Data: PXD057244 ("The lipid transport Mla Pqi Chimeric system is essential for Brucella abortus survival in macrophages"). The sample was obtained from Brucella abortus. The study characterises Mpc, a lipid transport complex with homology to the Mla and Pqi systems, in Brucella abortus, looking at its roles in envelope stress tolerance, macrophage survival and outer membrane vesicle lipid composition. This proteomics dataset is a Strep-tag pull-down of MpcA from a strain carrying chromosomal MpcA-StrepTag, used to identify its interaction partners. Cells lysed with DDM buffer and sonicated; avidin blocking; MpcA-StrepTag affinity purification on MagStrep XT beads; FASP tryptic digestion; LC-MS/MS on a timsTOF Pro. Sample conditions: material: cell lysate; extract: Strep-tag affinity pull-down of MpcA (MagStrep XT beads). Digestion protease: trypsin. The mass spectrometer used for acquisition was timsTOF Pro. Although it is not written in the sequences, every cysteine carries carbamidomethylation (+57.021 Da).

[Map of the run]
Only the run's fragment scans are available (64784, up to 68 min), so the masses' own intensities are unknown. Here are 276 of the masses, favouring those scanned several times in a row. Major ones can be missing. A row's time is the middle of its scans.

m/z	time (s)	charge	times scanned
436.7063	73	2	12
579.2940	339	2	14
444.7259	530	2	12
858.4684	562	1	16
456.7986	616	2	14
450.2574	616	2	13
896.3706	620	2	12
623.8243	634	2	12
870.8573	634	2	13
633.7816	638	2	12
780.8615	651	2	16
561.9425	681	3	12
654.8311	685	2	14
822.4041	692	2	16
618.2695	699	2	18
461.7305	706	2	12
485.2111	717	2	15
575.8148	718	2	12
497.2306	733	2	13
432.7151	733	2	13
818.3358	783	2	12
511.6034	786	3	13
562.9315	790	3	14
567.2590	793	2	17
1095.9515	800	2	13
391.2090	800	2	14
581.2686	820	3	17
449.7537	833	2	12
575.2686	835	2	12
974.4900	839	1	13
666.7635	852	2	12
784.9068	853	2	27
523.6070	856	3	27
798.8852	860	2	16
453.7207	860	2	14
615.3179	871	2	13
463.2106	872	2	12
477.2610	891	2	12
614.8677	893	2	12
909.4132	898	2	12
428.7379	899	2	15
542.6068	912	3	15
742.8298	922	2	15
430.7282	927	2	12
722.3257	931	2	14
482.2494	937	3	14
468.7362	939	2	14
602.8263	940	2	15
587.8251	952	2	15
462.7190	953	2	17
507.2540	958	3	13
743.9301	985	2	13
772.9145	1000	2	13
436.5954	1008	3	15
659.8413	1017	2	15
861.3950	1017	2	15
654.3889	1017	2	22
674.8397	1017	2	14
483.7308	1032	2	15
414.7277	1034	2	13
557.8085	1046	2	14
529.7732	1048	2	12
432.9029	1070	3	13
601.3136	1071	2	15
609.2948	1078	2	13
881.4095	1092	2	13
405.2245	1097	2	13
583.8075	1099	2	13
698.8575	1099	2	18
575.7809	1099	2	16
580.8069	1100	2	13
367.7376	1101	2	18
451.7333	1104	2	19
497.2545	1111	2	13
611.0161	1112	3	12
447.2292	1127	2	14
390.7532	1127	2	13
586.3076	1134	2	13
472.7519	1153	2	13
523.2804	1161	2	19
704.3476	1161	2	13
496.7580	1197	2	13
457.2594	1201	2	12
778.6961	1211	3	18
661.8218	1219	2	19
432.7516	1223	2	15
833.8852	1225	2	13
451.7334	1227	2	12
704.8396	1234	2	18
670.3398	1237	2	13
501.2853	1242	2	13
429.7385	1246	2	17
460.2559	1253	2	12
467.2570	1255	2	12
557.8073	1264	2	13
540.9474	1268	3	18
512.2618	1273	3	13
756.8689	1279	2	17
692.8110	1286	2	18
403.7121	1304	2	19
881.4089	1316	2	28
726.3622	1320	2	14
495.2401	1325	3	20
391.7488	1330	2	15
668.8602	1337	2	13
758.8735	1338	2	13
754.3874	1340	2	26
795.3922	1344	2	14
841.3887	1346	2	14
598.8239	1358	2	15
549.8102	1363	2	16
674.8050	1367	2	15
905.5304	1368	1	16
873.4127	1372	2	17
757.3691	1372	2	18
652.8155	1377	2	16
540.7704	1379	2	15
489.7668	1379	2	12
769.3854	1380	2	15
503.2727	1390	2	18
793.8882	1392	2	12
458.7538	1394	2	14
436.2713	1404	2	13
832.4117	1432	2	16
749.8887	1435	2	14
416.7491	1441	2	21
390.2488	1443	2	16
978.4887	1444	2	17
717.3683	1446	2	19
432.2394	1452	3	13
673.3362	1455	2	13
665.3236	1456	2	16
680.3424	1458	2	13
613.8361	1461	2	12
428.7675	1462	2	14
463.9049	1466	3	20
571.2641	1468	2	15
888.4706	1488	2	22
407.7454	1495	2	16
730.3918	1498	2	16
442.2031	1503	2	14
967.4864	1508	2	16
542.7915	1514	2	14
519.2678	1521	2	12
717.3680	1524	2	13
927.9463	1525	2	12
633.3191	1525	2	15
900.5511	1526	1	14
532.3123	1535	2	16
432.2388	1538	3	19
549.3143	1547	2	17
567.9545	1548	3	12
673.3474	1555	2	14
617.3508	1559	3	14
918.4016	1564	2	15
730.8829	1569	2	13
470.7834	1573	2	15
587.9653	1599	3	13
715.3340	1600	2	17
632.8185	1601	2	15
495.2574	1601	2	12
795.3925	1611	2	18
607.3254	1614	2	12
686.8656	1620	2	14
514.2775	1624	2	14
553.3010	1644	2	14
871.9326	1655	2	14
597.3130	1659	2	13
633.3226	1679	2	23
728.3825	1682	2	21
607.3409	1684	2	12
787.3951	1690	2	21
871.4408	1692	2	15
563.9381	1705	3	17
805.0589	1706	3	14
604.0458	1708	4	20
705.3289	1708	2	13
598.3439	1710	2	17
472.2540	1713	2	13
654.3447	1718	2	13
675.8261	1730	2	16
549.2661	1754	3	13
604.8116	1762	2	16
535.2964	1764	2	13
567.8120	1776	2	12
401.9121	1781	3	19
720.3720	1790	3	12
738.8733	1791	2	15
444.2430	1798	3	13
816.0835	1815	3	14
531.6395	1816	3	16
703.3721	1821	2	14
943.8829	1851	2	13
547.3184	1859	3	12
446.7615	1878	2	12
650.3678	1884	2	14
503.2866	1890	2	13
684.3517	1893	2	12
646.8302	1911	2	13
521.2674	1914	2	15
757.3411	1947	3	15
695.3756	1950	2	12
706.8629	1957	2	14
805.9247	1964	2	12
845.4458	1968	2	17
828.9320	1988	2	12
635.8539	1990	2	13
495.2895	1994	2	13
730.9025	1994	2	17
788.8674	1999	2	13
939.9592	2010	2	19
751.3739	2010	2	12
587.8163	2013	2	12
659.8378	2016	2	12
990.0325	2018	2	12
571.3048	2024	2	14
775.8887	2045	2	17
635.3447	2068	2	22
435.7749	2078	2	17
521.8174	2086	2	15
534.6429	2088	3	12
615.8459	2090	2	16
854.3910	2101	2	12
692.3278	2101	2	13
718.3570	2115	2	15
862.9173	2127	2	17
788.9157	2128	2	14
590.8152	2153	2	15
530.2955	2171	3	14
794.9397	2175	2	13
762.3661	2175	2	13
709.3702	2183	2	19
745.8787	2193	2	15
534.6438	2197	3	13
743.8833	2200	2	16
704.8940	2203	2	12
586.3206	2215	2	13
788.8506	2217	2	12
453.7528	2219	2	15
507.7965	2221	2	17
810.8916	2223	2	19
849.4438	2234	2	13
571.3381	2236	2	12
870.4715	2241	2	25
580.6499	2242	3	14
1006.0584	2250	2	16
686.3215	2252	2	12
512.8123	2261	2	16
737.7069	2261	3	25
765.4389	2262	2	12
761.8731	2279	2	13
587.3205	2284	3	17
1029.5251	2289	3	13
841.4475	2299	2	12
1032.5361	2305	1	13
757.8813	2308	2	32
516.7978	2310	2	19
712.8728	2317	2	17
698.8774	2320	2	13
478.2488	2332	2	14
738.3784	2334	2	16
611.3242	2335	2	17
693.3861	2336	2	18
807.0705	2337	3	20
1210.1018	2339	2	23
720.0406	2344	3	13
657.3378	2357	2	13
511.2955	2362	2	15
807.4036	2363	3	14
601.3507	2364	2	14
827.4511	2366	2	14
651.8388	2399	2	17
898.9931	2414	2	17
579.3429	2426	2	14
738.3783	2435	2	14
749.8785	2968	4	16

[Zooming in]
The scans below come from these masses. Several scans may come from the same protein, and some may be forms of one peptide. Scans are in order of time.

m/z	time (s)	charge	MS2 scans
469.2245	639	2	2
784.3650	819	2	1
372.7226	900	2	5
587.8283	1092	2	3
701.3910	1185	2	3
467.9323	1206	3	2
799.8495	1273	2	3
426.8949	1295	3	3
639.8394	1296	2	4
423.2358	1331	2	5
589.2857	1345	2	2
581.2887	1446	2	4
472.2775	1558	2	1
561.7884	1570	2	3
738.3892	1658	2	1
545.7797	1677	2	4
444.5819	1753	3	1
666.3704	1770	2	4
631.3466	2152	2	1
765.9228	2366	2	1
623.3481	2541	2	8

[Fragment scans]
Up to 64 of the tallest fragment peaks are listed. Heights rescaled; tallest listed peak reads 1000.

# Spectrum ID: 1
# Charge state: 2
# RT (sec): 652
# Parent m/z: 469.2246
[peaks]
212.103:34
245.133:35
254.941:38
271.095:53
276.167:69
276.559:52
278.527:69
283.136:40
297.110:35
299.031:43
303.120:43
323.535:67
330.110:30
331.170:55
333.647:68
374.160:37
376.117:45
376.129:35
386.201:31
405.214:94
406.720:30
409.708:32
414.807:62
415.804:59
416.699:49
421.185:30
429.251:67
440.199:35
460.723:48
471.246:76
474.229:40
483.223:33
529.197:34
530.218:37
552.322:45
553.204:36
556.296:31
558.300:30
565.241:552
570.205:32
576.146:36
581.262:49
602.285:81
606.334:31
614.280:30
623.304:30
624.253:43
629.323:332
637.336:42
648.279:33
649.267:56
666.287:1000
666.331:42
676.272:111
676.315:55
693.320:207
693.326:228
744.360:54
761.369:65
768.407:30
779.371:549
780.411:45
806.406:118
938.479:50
Matched peaks:
y2 276.167
y5 2+ 333.647
y3 405.214
y7-H2O 2+ 416.699
y4 565.241
y5-H2O 648.279
y5-NH3 649.267
y5 666.287
y6-H2O 761.369
y6 779.371
Sequence: SALTCETR (99%)
Protein: DNA-directed RNA polymerase subunit beta' (rpoC, Q57CP9)

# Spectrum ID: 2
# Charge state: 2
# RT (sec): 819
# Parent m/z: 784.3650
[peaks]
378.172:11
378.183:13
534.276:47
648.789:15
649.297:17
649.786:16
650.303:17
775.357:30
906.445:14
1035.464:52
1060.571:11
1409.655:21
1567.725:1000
Compared with scan 1, this peptide measures about 630.28 Da heavier. Shifted by that mass, divided by the ion's charge: scan 1's y2 to 906.445 (y8 here), y5 2+ to 648.789 (y11 2+ here), y6 to 1409.655 (y12 here).
Matched peaks:
y3 378.183
y5 534.276
y11 2+ 648.789
y6 649.297
parent-H2O 2+ 775.357
y8 906.445
y12 1409.655
parent 1567.725
Sequence: SALTCETRN[Deamidated]GVCAK (90%)
Protein: DNA-directed RNA polymerase subunit beta' (rpoC, Q57CP9)

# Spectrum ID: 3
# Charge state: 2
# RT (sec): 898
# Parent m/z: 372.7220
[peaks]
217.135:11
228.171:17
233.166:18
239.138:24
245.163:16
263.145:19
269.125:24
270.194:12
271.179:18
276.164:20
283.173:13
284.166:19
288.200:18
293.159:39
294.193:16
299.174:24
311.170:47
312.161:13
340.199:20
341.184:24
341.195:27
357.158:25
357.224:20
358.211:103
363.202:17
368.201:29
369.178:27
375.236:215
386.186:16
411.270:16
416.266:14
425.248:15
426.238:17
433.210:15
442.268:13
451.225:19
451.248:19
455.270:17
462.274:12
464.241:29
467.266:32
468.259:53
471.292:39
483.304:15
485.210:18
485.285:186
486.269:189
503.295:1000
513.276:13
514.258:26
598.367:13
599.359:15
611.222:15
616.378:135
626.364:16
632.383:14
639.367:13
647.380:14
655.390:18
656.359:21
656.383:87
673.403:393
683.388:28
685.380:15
Matched peaks:
y2-H2O 270.194
y2-NH3 271.179
y2 288.200
int(GIQ) 299.174
y3-H2O 357.224
y3-NH3 358.211
y3 375.236
int(IQSI) 442.268
y4-H2O 485.285
y4-NH3 486.269
y4 503.295
y5-H2O 598.367
y5-NH3 599.359
y5 616.378
y6-H2O 655.390
y6 673.403
Sequence: AGIQSIR (99%)
Protein: DNA-directed RNA polymerase subunit beta' (rpoC, Q57CP9)

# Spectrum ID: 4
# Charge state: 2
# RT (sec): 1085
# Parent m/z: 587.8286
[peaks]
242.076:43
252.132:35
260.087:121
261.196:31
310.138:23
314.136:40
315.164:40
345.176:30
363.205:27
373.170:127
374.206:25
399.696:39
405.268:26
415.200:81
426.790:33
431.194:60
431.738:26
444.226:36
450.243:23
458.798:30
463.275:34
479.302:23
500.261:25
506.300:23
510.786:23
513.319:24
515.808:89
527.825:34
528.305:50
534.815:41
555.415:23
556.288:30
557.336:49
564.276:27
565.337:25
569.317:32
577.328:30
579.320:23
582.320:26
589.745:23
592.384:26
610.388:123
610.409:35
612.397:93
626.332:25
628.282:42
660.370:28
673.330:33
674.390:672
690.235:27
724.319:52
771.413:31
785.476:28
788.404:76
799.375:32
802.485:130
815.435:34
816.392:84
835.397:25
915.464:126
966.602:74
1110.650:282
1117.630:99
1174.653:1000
Matched peaks:
b3-H2O 242.076
b3 260.087
a4 345.176
b4 373.170
b8-H2O 2+ 399.696
int(PAM[Oxidation]V) 415.200
int(KPAM[Oxidation]) 444.226
y4 506.300
y9 2+ 515.808
parent-NH3 2+ 579.320
y6-CH4SO 610.388
y6 674.390
b8-NH3 799.375
y7 802.485
b8 816.392
b9 915.464
y9-CH4SO 966.602
y10 1117.630
parent 1174.653
Sequence: GSDLKPAM[Oxidation]VIK (99%)
Protein: DNA-directed RNA polymerase subunit beta' (rpoC, Q57CP9)

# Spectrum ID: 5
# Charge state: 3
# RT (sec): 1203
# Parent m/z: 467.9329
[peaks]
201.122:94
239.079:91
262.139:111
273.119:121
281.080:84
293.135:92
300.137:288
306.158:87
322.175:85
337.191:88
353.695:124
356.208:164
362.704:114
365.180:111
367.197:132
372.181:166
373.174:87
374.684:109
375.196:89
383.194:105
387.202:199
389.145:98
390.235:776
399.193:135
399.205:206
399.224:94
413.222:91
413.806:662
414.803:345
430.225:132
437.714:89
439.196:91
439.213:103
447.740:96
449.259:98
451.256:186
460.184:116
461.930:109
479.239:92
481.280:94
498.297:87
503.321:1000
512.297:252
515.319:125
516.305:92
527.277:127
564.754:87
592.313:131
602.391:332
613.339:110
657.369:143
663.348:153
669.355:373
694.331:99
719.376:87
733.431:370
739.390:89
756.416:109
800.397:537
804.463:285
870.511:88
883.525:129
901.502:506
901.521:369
Compared with scan 4, the neutral mass is about 227.13 Da heavier. The peaks in common include scan 4's b4. Shifted by that mass: that scan's y4 to 733.431 (y6 here), y6 to 901.521 (y8 here).
Matched peaks:
y2 262.139
int(PAM) 300.137
b4 373.174
y3 390.235
int(PAMV) 399.205
y8 2+ 451.256
parent-H2O 3+ 461.930
y4 503.321
y9 2+ 515.319
y5 602.391
b7 669.355
y6 733.431
b8 800.397
y7 804.463
y8 901.521
Sequence: GSDLKPAMVIKDK (99%)
Protein: DNA-directed RNA polymerase subunit beta' (rpoC, Q57CP9)

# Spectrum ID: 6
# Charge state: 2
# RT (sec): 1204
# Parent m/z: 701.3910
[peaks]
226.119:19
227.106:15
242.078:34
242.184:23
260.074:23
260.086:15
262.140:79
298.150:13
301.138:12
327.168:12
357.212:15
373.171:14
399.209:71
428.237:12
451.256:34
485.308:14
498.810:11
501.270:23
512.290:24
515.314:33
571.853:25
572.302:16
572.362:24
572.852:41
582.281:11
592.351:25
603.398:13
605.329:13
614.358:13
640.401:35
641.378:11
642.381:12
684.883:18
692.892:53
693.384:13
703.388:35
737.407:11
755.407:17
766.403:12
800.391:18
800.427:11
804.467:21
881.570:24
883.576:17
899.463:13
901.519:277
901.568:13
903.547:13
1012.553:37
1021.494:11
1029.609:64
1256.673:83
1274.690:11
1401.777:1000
Same neutral mass as scan 5, in a different charge state and at about the same time. The peaks in common include scan 5's b4, b8, y2, y7, y8, y8 2+ and y9 2+.
Matched peaks:
b3-H2O 242.078
b3 260.086
y2 262.140
int(DLK) 357.212
b4 373.171
int(PAMV) 399.209
y8 2+ 451.256
y4-H2O 485.308
b5 501.270
int(PAMVI) 512.290
y9 2+ 515.314
y10 2+ 571.853
parent-NH3 2+ 692.892
b8 800.391
y7 804.467
b9 899.463
y8 901.519
b10 1012.553
y9 1029.609
parent 1401.777
Sequence: GSDLKPAMVIKDK (99%)
Protein: DNA-directed RNA polymerase subunit beta' (rpoC, Q57CP9)

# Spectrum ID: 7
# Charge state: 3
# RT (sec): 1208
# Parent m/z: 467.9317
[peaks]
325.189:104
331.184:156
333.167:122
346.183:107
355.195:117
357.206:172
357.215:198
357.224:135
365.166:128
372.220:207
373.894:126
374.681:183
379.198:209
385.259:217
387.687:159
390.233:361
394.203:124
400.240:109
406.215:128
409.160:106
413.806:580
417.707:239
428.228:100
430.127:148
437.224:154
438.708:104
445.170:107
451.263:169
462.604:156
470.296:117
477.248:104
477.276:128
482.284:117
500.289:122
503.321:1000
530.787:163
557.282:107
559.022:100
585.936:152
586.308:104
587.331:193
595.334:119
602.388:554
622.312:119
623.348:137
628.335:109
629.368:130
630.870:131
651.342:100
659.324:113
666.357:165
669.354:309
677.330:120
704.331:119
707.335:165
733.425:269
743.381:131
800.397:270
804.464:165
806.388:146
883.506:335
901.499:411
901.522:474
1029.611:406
The same precursor as scan 5 and at about the same time. Shared peaks include that scan's b8, y3, y4, y5, y6, y7, y8 and y8 2+.
Matched peaks:
int(DLK) 357.215
y3-H2O 372.220
y3 390.233
y8 2+ 451.263
y4 503.321
y5 602.388
b12 2+ 628.335
y11 2+ 629.368
b7-H2O 651.342
b7 669.354
y6 733.425
b8 800.397
y7 804.464
y8-H2O 883.506
y8 901.522
y9 1029.611
Sequence: GSDLKPAMVIKDK (99%)
Protein: DNA-directed RNA polymerase subunit beta' (rpoC, Q57CP9)

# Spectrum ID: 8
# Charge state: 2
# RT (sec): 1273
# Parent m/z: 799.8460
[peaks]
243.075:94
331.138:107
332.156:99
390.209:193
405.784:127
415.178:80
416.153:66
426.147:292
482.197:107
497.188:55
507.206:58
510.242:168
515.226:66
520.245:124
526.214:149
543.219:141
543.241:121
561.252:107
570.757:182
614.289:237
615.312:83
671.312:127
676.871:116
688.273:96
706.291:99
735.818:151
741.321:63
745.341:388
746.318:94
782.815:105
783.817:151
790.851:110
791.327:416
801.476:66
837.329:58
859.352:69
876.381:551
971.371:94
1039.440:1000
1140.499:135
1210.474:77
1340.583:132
Matched peaks:
y4 390.209
y5-NH3 510.242
b5-NH3 543.219
y10-NH3 2+ 561.252
b6-NH3 706.291
y13 2+ 735.818
y7 745.341
parent-H2O 2+ 790.851
parent-NH3 2+ 791.327
b7-NH3 837.329
y8-NH3 859.352
y8 876.381
y9 1039.440
Sequence: QMNSVYMMSHSGAR (90%)
Protein: DNA-directed RNA polymerase subunit beta' (rpoC, Q57CP9)

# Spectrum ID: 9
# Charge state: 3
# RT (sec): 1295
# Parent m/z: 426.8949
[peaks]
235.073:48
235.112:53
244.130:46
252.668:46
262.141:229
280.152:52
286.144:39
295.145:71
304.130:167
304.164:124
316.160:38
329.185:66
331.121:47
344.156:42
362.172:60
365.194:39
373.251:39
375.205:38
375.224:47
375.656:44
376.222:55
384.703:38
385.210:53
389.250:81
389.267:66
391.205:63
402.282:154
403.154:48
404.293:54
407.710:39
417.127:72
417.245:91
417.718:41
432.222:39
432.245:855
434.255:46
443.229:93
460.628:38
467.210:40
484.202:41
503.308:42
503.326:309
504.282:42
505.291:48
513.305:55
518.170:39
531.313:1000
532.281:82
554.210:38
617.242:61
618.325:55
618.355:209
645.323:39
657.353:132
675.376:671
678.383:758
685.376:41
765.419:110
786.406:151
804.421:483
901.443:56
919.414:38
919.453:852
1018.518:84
Matched peaks:
y6-H2O 2+ 329.185
int(FVD) 362.172
y3 402.282
int(DEGD) 417.127
y4 503.326
y5 618.355
y6 675.376
y7-H2O 786.406
y7 804.421
y8-H2O 901.443
y8 919.453
y9 1018.518
Sequence: LFVDEGDTVKR (99%)
Protein: DNA-directed RNA polymerase subunit beta' (rpoC, Q57CP9)
Probably co-isolated: SSFVGIDK, 2+, precursor 426.73. Ions: y2 262.141, y3 375.224, y4 432.245, y5 531.313, y6 678.383

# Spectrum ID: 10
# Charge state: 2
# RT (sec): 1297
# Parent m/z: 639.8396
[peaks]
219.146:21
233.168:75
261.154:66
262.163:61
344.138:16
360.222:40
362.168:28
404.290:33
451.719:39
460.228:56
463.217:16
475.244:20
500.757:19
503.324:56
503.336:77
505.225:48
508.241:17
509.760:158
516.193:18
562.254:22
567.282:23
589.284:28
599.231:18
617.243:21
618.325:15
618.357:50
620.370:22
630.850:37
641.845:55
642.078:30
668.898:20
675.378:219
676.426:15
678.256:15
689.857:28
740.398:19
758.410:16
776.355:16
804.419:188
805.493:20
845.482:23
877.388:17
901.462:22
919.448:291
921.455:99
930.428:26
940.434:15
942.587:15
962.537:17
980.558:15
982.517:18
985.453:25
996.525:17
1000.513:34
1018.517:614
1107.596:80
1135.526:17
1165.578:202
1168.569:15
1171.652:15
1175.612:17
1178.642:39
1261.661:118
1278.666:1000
Same neutral mass as scan 9, at another charge and at about the same time. The peaks in common include that scan's y4, y5, y6, y7, y8 and y9.
Matched peaks:
a2 233.168
b3 360.222
y8-NH3 2+ 451.719
y8 2+ 460.228
y9-H2O 2+ 500.757
y4 503.336
y9 2+ 509.760
y5 618.357
y6 675.378
b7 776.355
y7 804.419
b8 877.388
y8 919.448
y9-H2O 1000.513
y9 1018.517
y10 1165.578
parent 1278.666
Sequence: LFVDEGDTVKR (99%)
Protein: DNA-directed RNA polymerase subunit beta' (rpoC, Q57CP9)

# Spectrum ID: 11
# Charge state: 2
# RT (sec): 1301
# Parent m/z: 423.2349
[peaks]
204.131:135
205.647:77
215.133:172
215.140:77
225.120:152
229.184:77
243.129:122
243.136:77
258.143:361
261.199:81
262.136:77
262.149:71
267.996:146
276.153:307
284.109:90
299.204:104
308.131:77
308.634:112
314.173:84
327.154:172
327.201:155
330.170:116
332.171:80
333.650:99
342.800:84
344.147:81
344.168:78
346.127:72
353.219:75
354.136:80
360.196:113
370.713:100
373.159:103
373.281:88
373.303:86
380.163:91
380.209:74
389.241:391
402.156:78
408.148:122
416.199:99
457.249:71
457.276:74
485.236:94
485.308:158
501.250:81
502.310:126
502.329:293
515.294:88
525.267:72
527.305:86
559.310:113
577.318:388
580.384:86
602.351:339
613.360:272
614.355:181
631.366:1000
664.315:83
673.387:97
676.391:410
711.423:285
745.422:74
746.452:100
Matched peaks:
y2-H2O 258.143
y2 276.153
b3 344.147
y3 389.241
y4 502.329
y5-H2O 613.360
y5 631.366
Sequence: DVEIIEK (90%)
Protein: DNA-directed RNA polymerase subunit beta' (rpoC, Q57CP9)

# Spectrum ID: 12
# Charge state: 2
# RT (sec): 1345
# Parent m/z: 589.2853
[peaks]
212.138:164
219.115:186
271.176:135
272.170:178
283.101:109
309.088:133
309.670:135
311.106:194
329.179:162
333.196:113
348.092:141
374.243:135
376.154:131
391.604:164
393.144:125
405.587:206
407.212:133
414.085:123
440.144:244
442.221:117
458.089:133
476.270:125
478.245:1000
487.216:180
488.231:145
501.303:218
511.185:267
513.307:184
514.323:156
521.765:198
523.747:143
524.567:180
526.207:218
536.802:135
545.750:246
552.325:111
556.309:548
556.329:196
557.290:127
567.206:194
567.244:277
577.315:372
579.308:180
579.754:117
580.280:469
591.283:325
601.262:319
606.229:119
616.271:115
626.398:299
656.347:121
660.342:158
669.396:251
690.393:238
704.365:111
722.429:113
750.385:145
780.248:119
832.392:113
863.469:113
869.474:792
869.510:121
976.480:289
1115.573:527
Matched peaks:
y4 478.245
y10-NH3 2+ 523.747
parent-CH4SO 2+ 557.290
y5 577.315
parent-H2O 2+ 580.280
b6 601.262
y6-CH4SO 626.398
y6 690.393
y9 976.480
Sequence: NSDGNLVVM[Oxidation]GR (90%)
Protein: DNA-directed RNA polymerase subunit beta' (rpoC, Q57CP9)

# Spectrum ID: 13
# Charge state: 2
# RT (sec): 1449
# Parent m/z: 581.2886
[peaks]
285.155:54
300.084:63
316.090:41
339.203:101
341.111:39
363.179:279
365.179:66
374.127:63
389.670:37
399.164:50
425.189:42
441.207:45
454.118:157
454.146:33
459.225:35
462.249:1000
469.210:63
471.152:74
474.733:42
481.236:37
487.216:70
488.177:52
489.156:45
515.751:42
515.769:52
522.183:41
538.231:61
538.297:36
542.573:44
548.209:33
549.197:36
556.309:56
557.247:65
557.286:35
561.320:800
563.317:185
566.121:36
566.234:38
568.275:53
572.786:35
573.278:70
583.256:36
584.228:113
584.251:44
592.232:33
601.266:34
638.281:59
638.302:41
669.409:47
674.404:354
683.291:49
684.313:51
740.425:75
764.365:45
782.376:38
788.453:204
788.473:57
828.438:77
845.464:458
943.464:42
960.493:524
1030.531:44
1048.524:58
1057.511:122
Relative to scan 12, the neutral mass is about 15.99 Da lighter. Shared peaks include scan 12's b6. Moved by the same mass: that scan's y4 to 462.249, y5 to 561.320, y6 to 674.404, y9 to 960.493.
Matched peaks:
int(GNL) 285.155
b3-NH3 300.084
y3 363.179
b4 374.127
y4 462.249
b5-NH3 471.152
b5 488.177
y10-NH3 2+ 515.751
y5 561.320
b6-H2O 583.256
b6-NH3 584.228
b6 601.266
y6 674.404
b7-NH3 683.291
b8-NH3 782.376
y7 788.453
y8-NH3 828.438
y8 845.464
y9-NH3 943.464
y9 960.493
Sequence: NSDGNLVVMGR (99%)
Protein: DNA-directed RNA polymerase subunit beta' (rpoC, Q57CP9)

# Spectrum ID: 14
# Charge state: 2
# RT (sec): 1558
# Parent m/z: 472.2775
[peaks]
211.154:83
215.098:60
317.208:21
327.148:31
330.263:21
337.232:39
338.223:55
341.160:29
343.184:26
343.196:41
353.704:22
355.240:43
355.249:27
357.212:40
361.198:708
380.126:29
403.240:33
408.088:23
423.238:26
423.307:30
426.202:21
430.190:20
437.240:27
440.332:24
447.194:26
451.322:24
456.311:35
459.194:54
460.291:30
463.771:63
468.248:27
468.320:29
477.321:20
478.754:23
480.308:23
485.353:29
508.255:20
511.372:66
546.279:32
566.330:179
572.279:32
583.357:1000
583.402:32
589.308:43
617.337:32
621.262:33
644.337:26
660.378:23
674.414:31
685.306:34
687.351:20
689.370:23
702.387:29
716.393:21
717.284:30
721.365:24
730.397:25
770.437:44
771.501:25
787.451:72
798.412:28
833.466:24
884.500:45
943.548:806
Matched peaks:
b3-H2O 337.232
b3-NH3 338.223
b3 355.249
y2 361.198
a4 440.332
y3-NH3 459.194
parent-NH3 2+ 463.771
b4 468.320
b5-NH3 566.330
y4-NH3 572.279
b5 583.357
y4 589.308
y6 787.451
parent 943.548
Sequence: RVVIDWR (90%)
Protein: DNA-directed RNA polymerase subunit beta' (rpoC, Q57CP9)

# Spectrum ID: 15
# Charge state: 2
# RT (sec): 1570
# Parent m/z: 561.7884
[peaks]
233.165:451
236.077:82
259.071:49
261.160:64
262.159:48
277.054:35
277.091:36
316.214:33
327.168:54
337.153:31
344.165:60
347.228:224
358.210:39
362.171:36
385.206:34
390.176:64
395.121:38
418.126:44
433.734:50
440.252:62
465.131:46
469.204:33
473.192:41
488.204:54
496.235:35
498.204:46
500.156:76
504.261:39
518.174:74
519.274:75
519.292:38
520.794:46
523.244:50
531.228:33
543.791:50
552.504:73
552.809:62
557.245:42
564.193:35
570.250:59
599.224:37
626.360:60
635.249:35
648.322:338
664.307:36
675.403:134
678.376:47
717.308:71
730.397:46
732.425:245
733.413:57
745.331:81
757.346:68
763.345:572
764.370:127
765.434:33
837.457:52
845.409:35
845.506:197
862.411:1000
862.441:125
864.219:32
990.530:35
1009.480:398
Relative to scan 9, this peptide measures about 156.10 Da lighter. Moved by the same mass: scan 9's y4 to 347.228 (y3 here), y6 to 519.274 (y5 here), y7 to 648.322 (y6 here), y8 to 763.345 (y7 here), y9 to 862.411 (y8 here).
Matched peaks:
a2 233.165
b2 261.160
y3 347.228
int(FVD) 362.171
y9-H2O 2+ 496.235
y5 519.274
y6 648.322
y7-H2O 745.331
y7 763.345
y8 862.411
y9 1009.480
Sequence: LFVDEGDTVK (99%)
Protein: DNA-directed RNA polymerase subunit beta' (rpoC, Q57CP9)

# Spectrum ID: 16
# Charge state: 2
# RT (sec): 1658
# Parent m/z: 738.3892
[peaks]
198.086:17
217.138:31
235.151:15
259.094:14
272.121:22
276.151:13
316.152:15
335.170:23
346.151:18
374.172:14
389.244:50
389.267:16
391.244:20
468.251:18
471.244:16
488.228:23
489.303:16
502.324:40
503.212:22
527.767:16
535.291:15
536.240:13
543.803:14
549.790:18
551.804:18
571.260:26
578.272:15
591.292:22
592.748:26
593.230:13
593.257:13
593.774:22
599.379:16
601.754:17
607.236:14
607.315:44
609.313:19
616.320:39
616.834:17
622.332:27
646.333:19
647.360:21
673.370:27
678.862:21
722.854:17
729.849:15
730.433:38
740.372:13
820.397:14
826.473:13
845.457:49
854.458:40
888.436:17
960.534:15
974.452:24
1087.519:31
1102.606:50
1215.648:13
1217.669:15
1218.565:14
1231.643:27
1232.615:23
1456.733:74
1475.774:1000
Against scan 11, the neutral mass is about 630.31 Da heavier. The peaks in common include scan 11's y2, y3 and y4. Shifted by that mass: that scan's b3 to 974.452 (b8 here).
Matched peaks:
a2 217.138
y2 276.151
b3 374.172
y3 389.244
y4 502.324
b4 503.212
y9 2+ 551.804
y10-H2O 2+ 607.315
y10 2+ 616.320
y6 730.433
y7 845.457
b8 974.452
b9 1087.519
y9 1102.606
y10 1231.643
Sequence: MIEEKDVEIIEK (99%)
Protein: DNA-directed RNA polymerase subunit beta' (rpoC, Q57CP9)

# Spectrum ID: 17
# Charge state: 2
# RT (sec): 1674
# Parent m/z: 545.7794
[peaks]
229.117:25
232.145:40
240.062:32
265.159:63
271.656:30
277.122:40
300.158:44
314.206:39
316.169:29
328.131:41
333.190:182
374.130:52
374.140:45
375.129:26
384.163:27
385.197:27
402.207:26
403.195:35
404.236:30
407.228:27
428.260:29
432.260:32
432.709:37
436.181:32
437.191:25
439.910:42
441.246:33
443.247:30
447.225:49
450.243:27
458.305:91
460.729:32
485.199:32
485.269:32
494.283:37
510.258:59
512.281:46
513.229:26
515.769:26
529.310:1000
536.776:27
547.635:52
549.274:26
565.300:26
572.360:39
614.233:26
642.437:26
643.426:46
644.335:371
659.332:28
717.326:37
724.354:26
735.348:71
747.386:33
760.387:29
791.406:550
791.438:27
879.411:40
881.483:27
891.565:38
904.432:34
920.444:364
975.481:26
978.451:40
Matched peaks:
int(VE) 229.117
y2 232.145
y5 2+ 265.159
b3 300.158
y3 333.190
y4 432.260
b4 447.225
y8 2+ 460.729
y9 2+ 510.258
y5-NH3 512.281
y5 529.310
parent-H2O 2+ 536.776
y6 644.335
y7 791.406
y8 920.444
Sequence: AVEFDPVTGR (99%)
Protein: DNA-directed RNA polymerase subunit beta' (rpoC, Q57CP9)

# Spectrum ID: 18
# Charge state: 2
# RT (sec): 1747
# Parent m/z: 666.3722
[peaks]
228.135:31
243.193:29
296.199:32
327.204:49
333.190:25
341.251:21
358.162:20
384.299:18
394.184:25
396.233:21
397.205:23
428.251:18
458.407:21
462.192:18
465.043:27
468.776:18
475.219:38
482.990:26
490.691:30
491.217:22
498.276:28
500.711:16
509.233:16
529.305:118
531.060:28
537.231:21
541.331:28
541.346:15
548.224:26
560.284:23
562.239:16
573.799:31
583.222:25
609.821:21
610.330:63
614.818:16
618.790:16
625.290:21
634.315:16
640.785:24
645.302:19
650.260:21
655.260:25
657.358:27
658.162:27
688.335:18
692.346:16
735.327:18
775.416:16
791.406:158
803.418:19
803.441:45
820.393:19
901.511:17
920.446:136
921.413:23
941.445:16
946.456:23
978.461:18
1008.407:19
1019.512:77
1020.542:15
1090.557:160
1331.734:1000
Against scan 17, the neutral mass is about 241.19 Da heavier. Shared peaks include scan 17's y3, y5, y7 and y8. Moved by the same mass: that scan's b3 to 541.331 (b5 here).
Matched peaks:
b3-NH3 296.199
y3 333.190
int(KAVE) 428.251
y5 529.305
b5 541.331
y11 2+ 609.821
parent-H2O 2+ 657.358
y7 791.406
b7 803.441
y8 920.446
y9 1019.512
y10 1090.557
parent 1331.734
Sequence: LKAVEFDPVTGR (99%)
Protein: DNA-directed RNA polymerase subunit beta' (rpoC, Q57CP9)

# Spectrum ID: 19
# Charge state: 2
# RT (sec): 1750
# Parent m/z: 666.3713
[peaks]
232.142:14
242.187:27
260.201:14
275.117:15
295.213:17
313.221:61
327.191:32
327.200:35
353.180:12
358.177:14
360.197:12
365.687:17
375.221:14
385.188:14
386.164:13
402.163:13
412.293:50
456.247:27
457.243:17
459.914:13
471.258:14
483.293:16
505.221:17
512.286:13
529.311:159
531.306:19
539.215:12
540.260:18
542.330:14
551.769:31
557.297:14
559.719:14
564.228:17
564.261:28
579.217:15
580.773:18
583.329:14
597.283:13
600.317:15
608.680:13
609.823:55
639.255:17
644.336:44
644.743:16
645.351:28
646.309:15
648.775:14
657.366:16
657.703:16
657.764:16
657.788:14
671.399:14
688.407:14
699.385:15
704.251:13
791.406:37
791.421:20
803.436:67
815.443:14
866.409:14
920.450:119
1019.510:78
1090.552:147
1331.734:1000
Same precursor as scan 18 and at about the same time. Shared peaks include scan 18's b7, y5, y7, y8, y9, y10 and y11 2+.
Matched peaks:
y2 232.142
b2 242.187
b3-H2O 295.213
b3 313.221
b4 412.293
y5-NH3 512.286
y5 529.311
y11 2+ 609.823
y6 644.336
parent-H2O 2+ 657.366
b6 688.407
y7 791.406
b7 803.436
y8 920.450
y9 1019.510
y10 1090.552
parent 1331.734
Sequence: LKAVEFDPVTGR (99%)
Protein: DNA-directed RNA polymerase subunit beta' (rpoC, Q57CP9)

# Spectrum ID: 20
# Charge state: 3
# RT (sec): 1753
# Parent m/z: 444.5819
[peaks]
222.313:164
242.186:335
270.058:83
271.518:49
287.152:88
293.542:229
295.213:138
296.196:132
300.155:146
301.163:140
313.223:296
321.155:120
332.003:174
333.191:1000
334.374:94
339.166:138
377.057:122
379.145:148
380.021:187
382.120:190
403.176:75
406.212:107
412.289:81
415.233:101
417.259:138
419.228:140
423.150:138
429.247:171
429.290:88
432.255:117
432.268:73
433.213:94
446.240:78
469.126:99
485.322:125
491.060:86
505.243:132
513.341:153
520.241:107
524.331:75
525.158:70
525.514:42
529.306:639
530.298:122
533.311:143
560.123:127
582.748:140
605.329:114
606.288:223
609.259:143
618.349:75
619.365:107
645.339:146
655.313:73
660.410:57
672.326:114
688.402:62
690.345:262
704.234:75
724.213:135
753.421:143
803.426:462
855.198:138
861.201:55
The same neutral mass as scan 19, at another charge and at about the same time. The peaks in common include that scan's b2, b3, b4, b6, b7 and y5.
Matched peaks:
b2 242.186
b3-H2O 295.213
b3-NH3 296.196
int(AVE) 300.155
b3 313.223
y3 333.191
b4 412.289
y4-NH3 415.233
y4 432.255
y5 529.306
a6 660.410
b6 688.402
b7 803.426
Sequence: LKAVEFDPVTGR (99%)
Protein: DNA-directed RNA polymerase subunit beta' (rpoC, Q57CP9)

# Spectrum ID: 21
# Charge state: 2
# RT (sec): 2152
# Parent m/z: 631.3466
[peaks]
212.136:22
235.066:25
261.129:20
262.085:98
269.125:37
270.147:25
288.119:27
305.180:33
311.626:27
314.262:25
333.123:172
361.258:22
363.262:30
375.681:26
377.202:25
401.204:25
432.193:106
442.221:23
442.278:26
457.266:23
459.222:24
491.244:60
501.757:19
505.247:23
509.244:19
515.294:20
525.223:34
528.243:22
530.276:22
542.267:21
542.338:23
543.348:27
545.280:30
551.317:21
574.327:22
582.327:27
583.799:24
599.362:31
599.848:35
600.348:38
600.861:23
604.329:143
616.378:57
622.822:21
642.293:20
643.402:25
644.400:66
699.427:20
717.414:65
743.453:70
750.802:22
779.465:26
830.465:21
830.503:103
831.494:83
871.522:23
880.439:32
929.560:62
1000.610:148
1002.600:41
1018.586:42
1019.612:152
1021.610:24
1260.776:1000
Matched peaks:
b2 262.085
b3-CH4SO 269.125
int(DAT) 288.119
y3 305.180
b3 333.123
int(LDAT) 401.204
b4 432.193
y5 491.244
b5-NH3 528.243
b5 545.280
y11 2+ 574.327
y6 604.329
parent-NH3 2+ 622.822
y7 717.414
y8 830.503
y9 929.560
y10 1000.610
Sequence: NM[Oxidation]AVLILDATGK (99%)
Protein: DNA-directed RNA polymerase subunit beta' (rpoC, Q57CP9)

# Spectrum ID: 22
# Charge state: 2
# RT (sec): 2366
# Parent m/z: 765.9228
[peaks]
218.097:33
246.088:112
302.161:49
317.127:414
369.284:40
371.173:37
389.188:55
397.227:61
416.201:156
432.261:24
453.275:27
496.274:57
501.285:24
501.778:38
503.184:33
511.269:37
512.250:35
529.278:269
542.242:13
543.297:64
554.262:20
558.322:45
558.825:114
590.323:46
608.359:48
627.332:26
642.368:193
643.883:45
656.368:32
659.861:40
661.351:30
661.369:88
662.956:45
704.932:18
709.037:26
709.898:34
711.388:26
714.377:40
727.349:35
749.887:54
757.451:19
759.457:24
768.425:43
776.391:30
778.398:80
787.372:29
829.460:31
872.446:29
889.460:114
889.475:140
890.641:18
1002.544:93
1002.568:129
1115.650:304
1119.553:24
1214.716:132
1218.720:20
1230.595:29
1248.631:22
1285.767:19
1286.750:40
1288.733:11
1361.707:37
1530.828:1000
Matched peaks:
a2 218.097
b2 246.088
b3 317.127
b4 416.201
y3 432.261
a5 501.285
y9 2+ 501.778
b5-H2O 511.269
b5-NH3 512.250
b5 529.278
y10 2+ 558.322
y5 590.323
b6 642.368
y6 661.369
y7 776.391
y8-NH3 872.446
y8 889.475
y9 1002.568
y10 1115.650
y11 1214.716
y12 1285.767
parent 1530.828
Sequence: NMAVLILDATGKER (99%)
Protein: DNA-directed RNA polymerase subunit beta' (rpoC, Q57CP9)

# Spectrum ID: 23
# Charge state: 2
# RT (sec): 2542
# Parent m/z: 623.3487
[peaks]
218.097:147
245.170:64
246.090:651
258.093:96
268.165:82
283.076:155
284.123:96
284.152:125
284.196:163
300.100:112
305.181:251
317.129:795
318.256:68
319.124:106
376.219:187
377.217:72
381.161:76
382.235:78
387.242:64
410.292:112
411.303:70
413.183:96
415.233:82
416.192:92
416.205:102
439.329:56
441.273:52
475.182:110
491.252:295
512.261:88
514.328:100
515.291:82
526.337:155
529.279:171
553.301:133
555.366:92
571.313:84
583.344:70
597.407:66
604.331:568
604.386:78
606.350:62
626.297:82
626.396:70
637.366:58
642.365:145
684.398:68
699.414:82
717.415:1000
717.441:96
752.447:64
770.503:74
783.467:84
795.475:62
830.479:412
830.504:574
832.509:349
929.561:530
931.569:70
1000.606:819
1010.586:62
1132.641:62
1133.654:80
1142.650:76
Against scan 21, the neutral mass is about 16.00 Da lighter. Recurring here: scan 21's y3, y5, y6, y7, y8, y9 and y10. Shifted by that mass: that scan's b2 to 246.090, b3 to 317.129, b4 to 416.192, b5 to 529.279.
Matched peaks:
a2 218.097
b2 246.090
int(AVL) 284.196
b3-NH3 300.100
y3 305.181
b3 317.129
y4 376.219
b4 416.192
int(VLIL) 439.329
y5 491.252
b5-NH3 512.261
b5 529.279
y6 604.331
b6 642.365
y7-H2O 699.414
y7 717.415
y8 830.504
y9 929.561
y10 1000.606
Sequence: NMAVLILDATGK (99%)
Protein: DNA-directed RNA polymerase subunit beta' (rpoC, Q57CP9)

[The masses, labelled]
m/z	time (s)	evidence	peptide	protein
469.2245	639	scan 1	SALTCETR	rpoC
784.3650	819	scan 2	SALTCETRN[Deamidated]GVCAK	rpoC
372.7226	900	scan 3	AGIQSIR	rpoC
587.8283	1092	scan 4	GSDLKPAM[Oxidation]VIK	rpoC
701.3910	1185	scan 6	GSDLKPAMVIKDK	rpoC
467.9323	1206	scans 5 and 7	GSDLKPAMVIKDK	rpoC
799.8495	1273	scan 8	QMNSVYMMSHSGAR	rpoC
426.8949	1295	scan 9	LFVDEGDTVKR	rpoC
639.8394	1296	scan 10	LFVDEGDTVKR	rpoC
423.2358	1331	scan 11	DVEIIEK	rpoC
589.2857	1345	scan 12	NSDGNLVVM[Oxidation]GR	rpoC
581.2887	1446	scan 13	NSDGNLVVMGR	rpoC
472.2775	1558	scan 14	RVVIDWR	rpoC
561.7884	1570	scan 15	LFVDEGDTVK	rpoC
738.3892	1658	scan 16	MIEEKDVEIIEK	rpoC
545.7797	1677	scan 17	AVEFDPVTGR	rpoC
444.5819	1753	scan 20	LKAVEFDPVTGR	rpoC
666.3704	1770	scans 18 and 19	LKAVEFDPVTGR	rpoC
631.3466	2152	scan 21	NM[Oxidation]AVLILDATGK	rpoC
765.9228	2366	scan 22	NMAVLILDATGKER	rpoC
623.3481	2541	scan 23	NMAVLILDATGK	rpoC

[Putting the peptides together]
- Scans 1, 2, 3, 4, 5, 6, 7, 8, 9, 10, 11, 12, 13, 14, 15, 16, 17, 18, 19, 20, 21, 22 and 23: 16 peptides of DNA-directed RNA polymerase subunit beta' (rpoC, Q57CP9). These scans cover residues 701-712, 715-728, 860-878, 881-894, 964-988, 999-1009, 1055-1061 and 1066-1078 of its 1400 residues.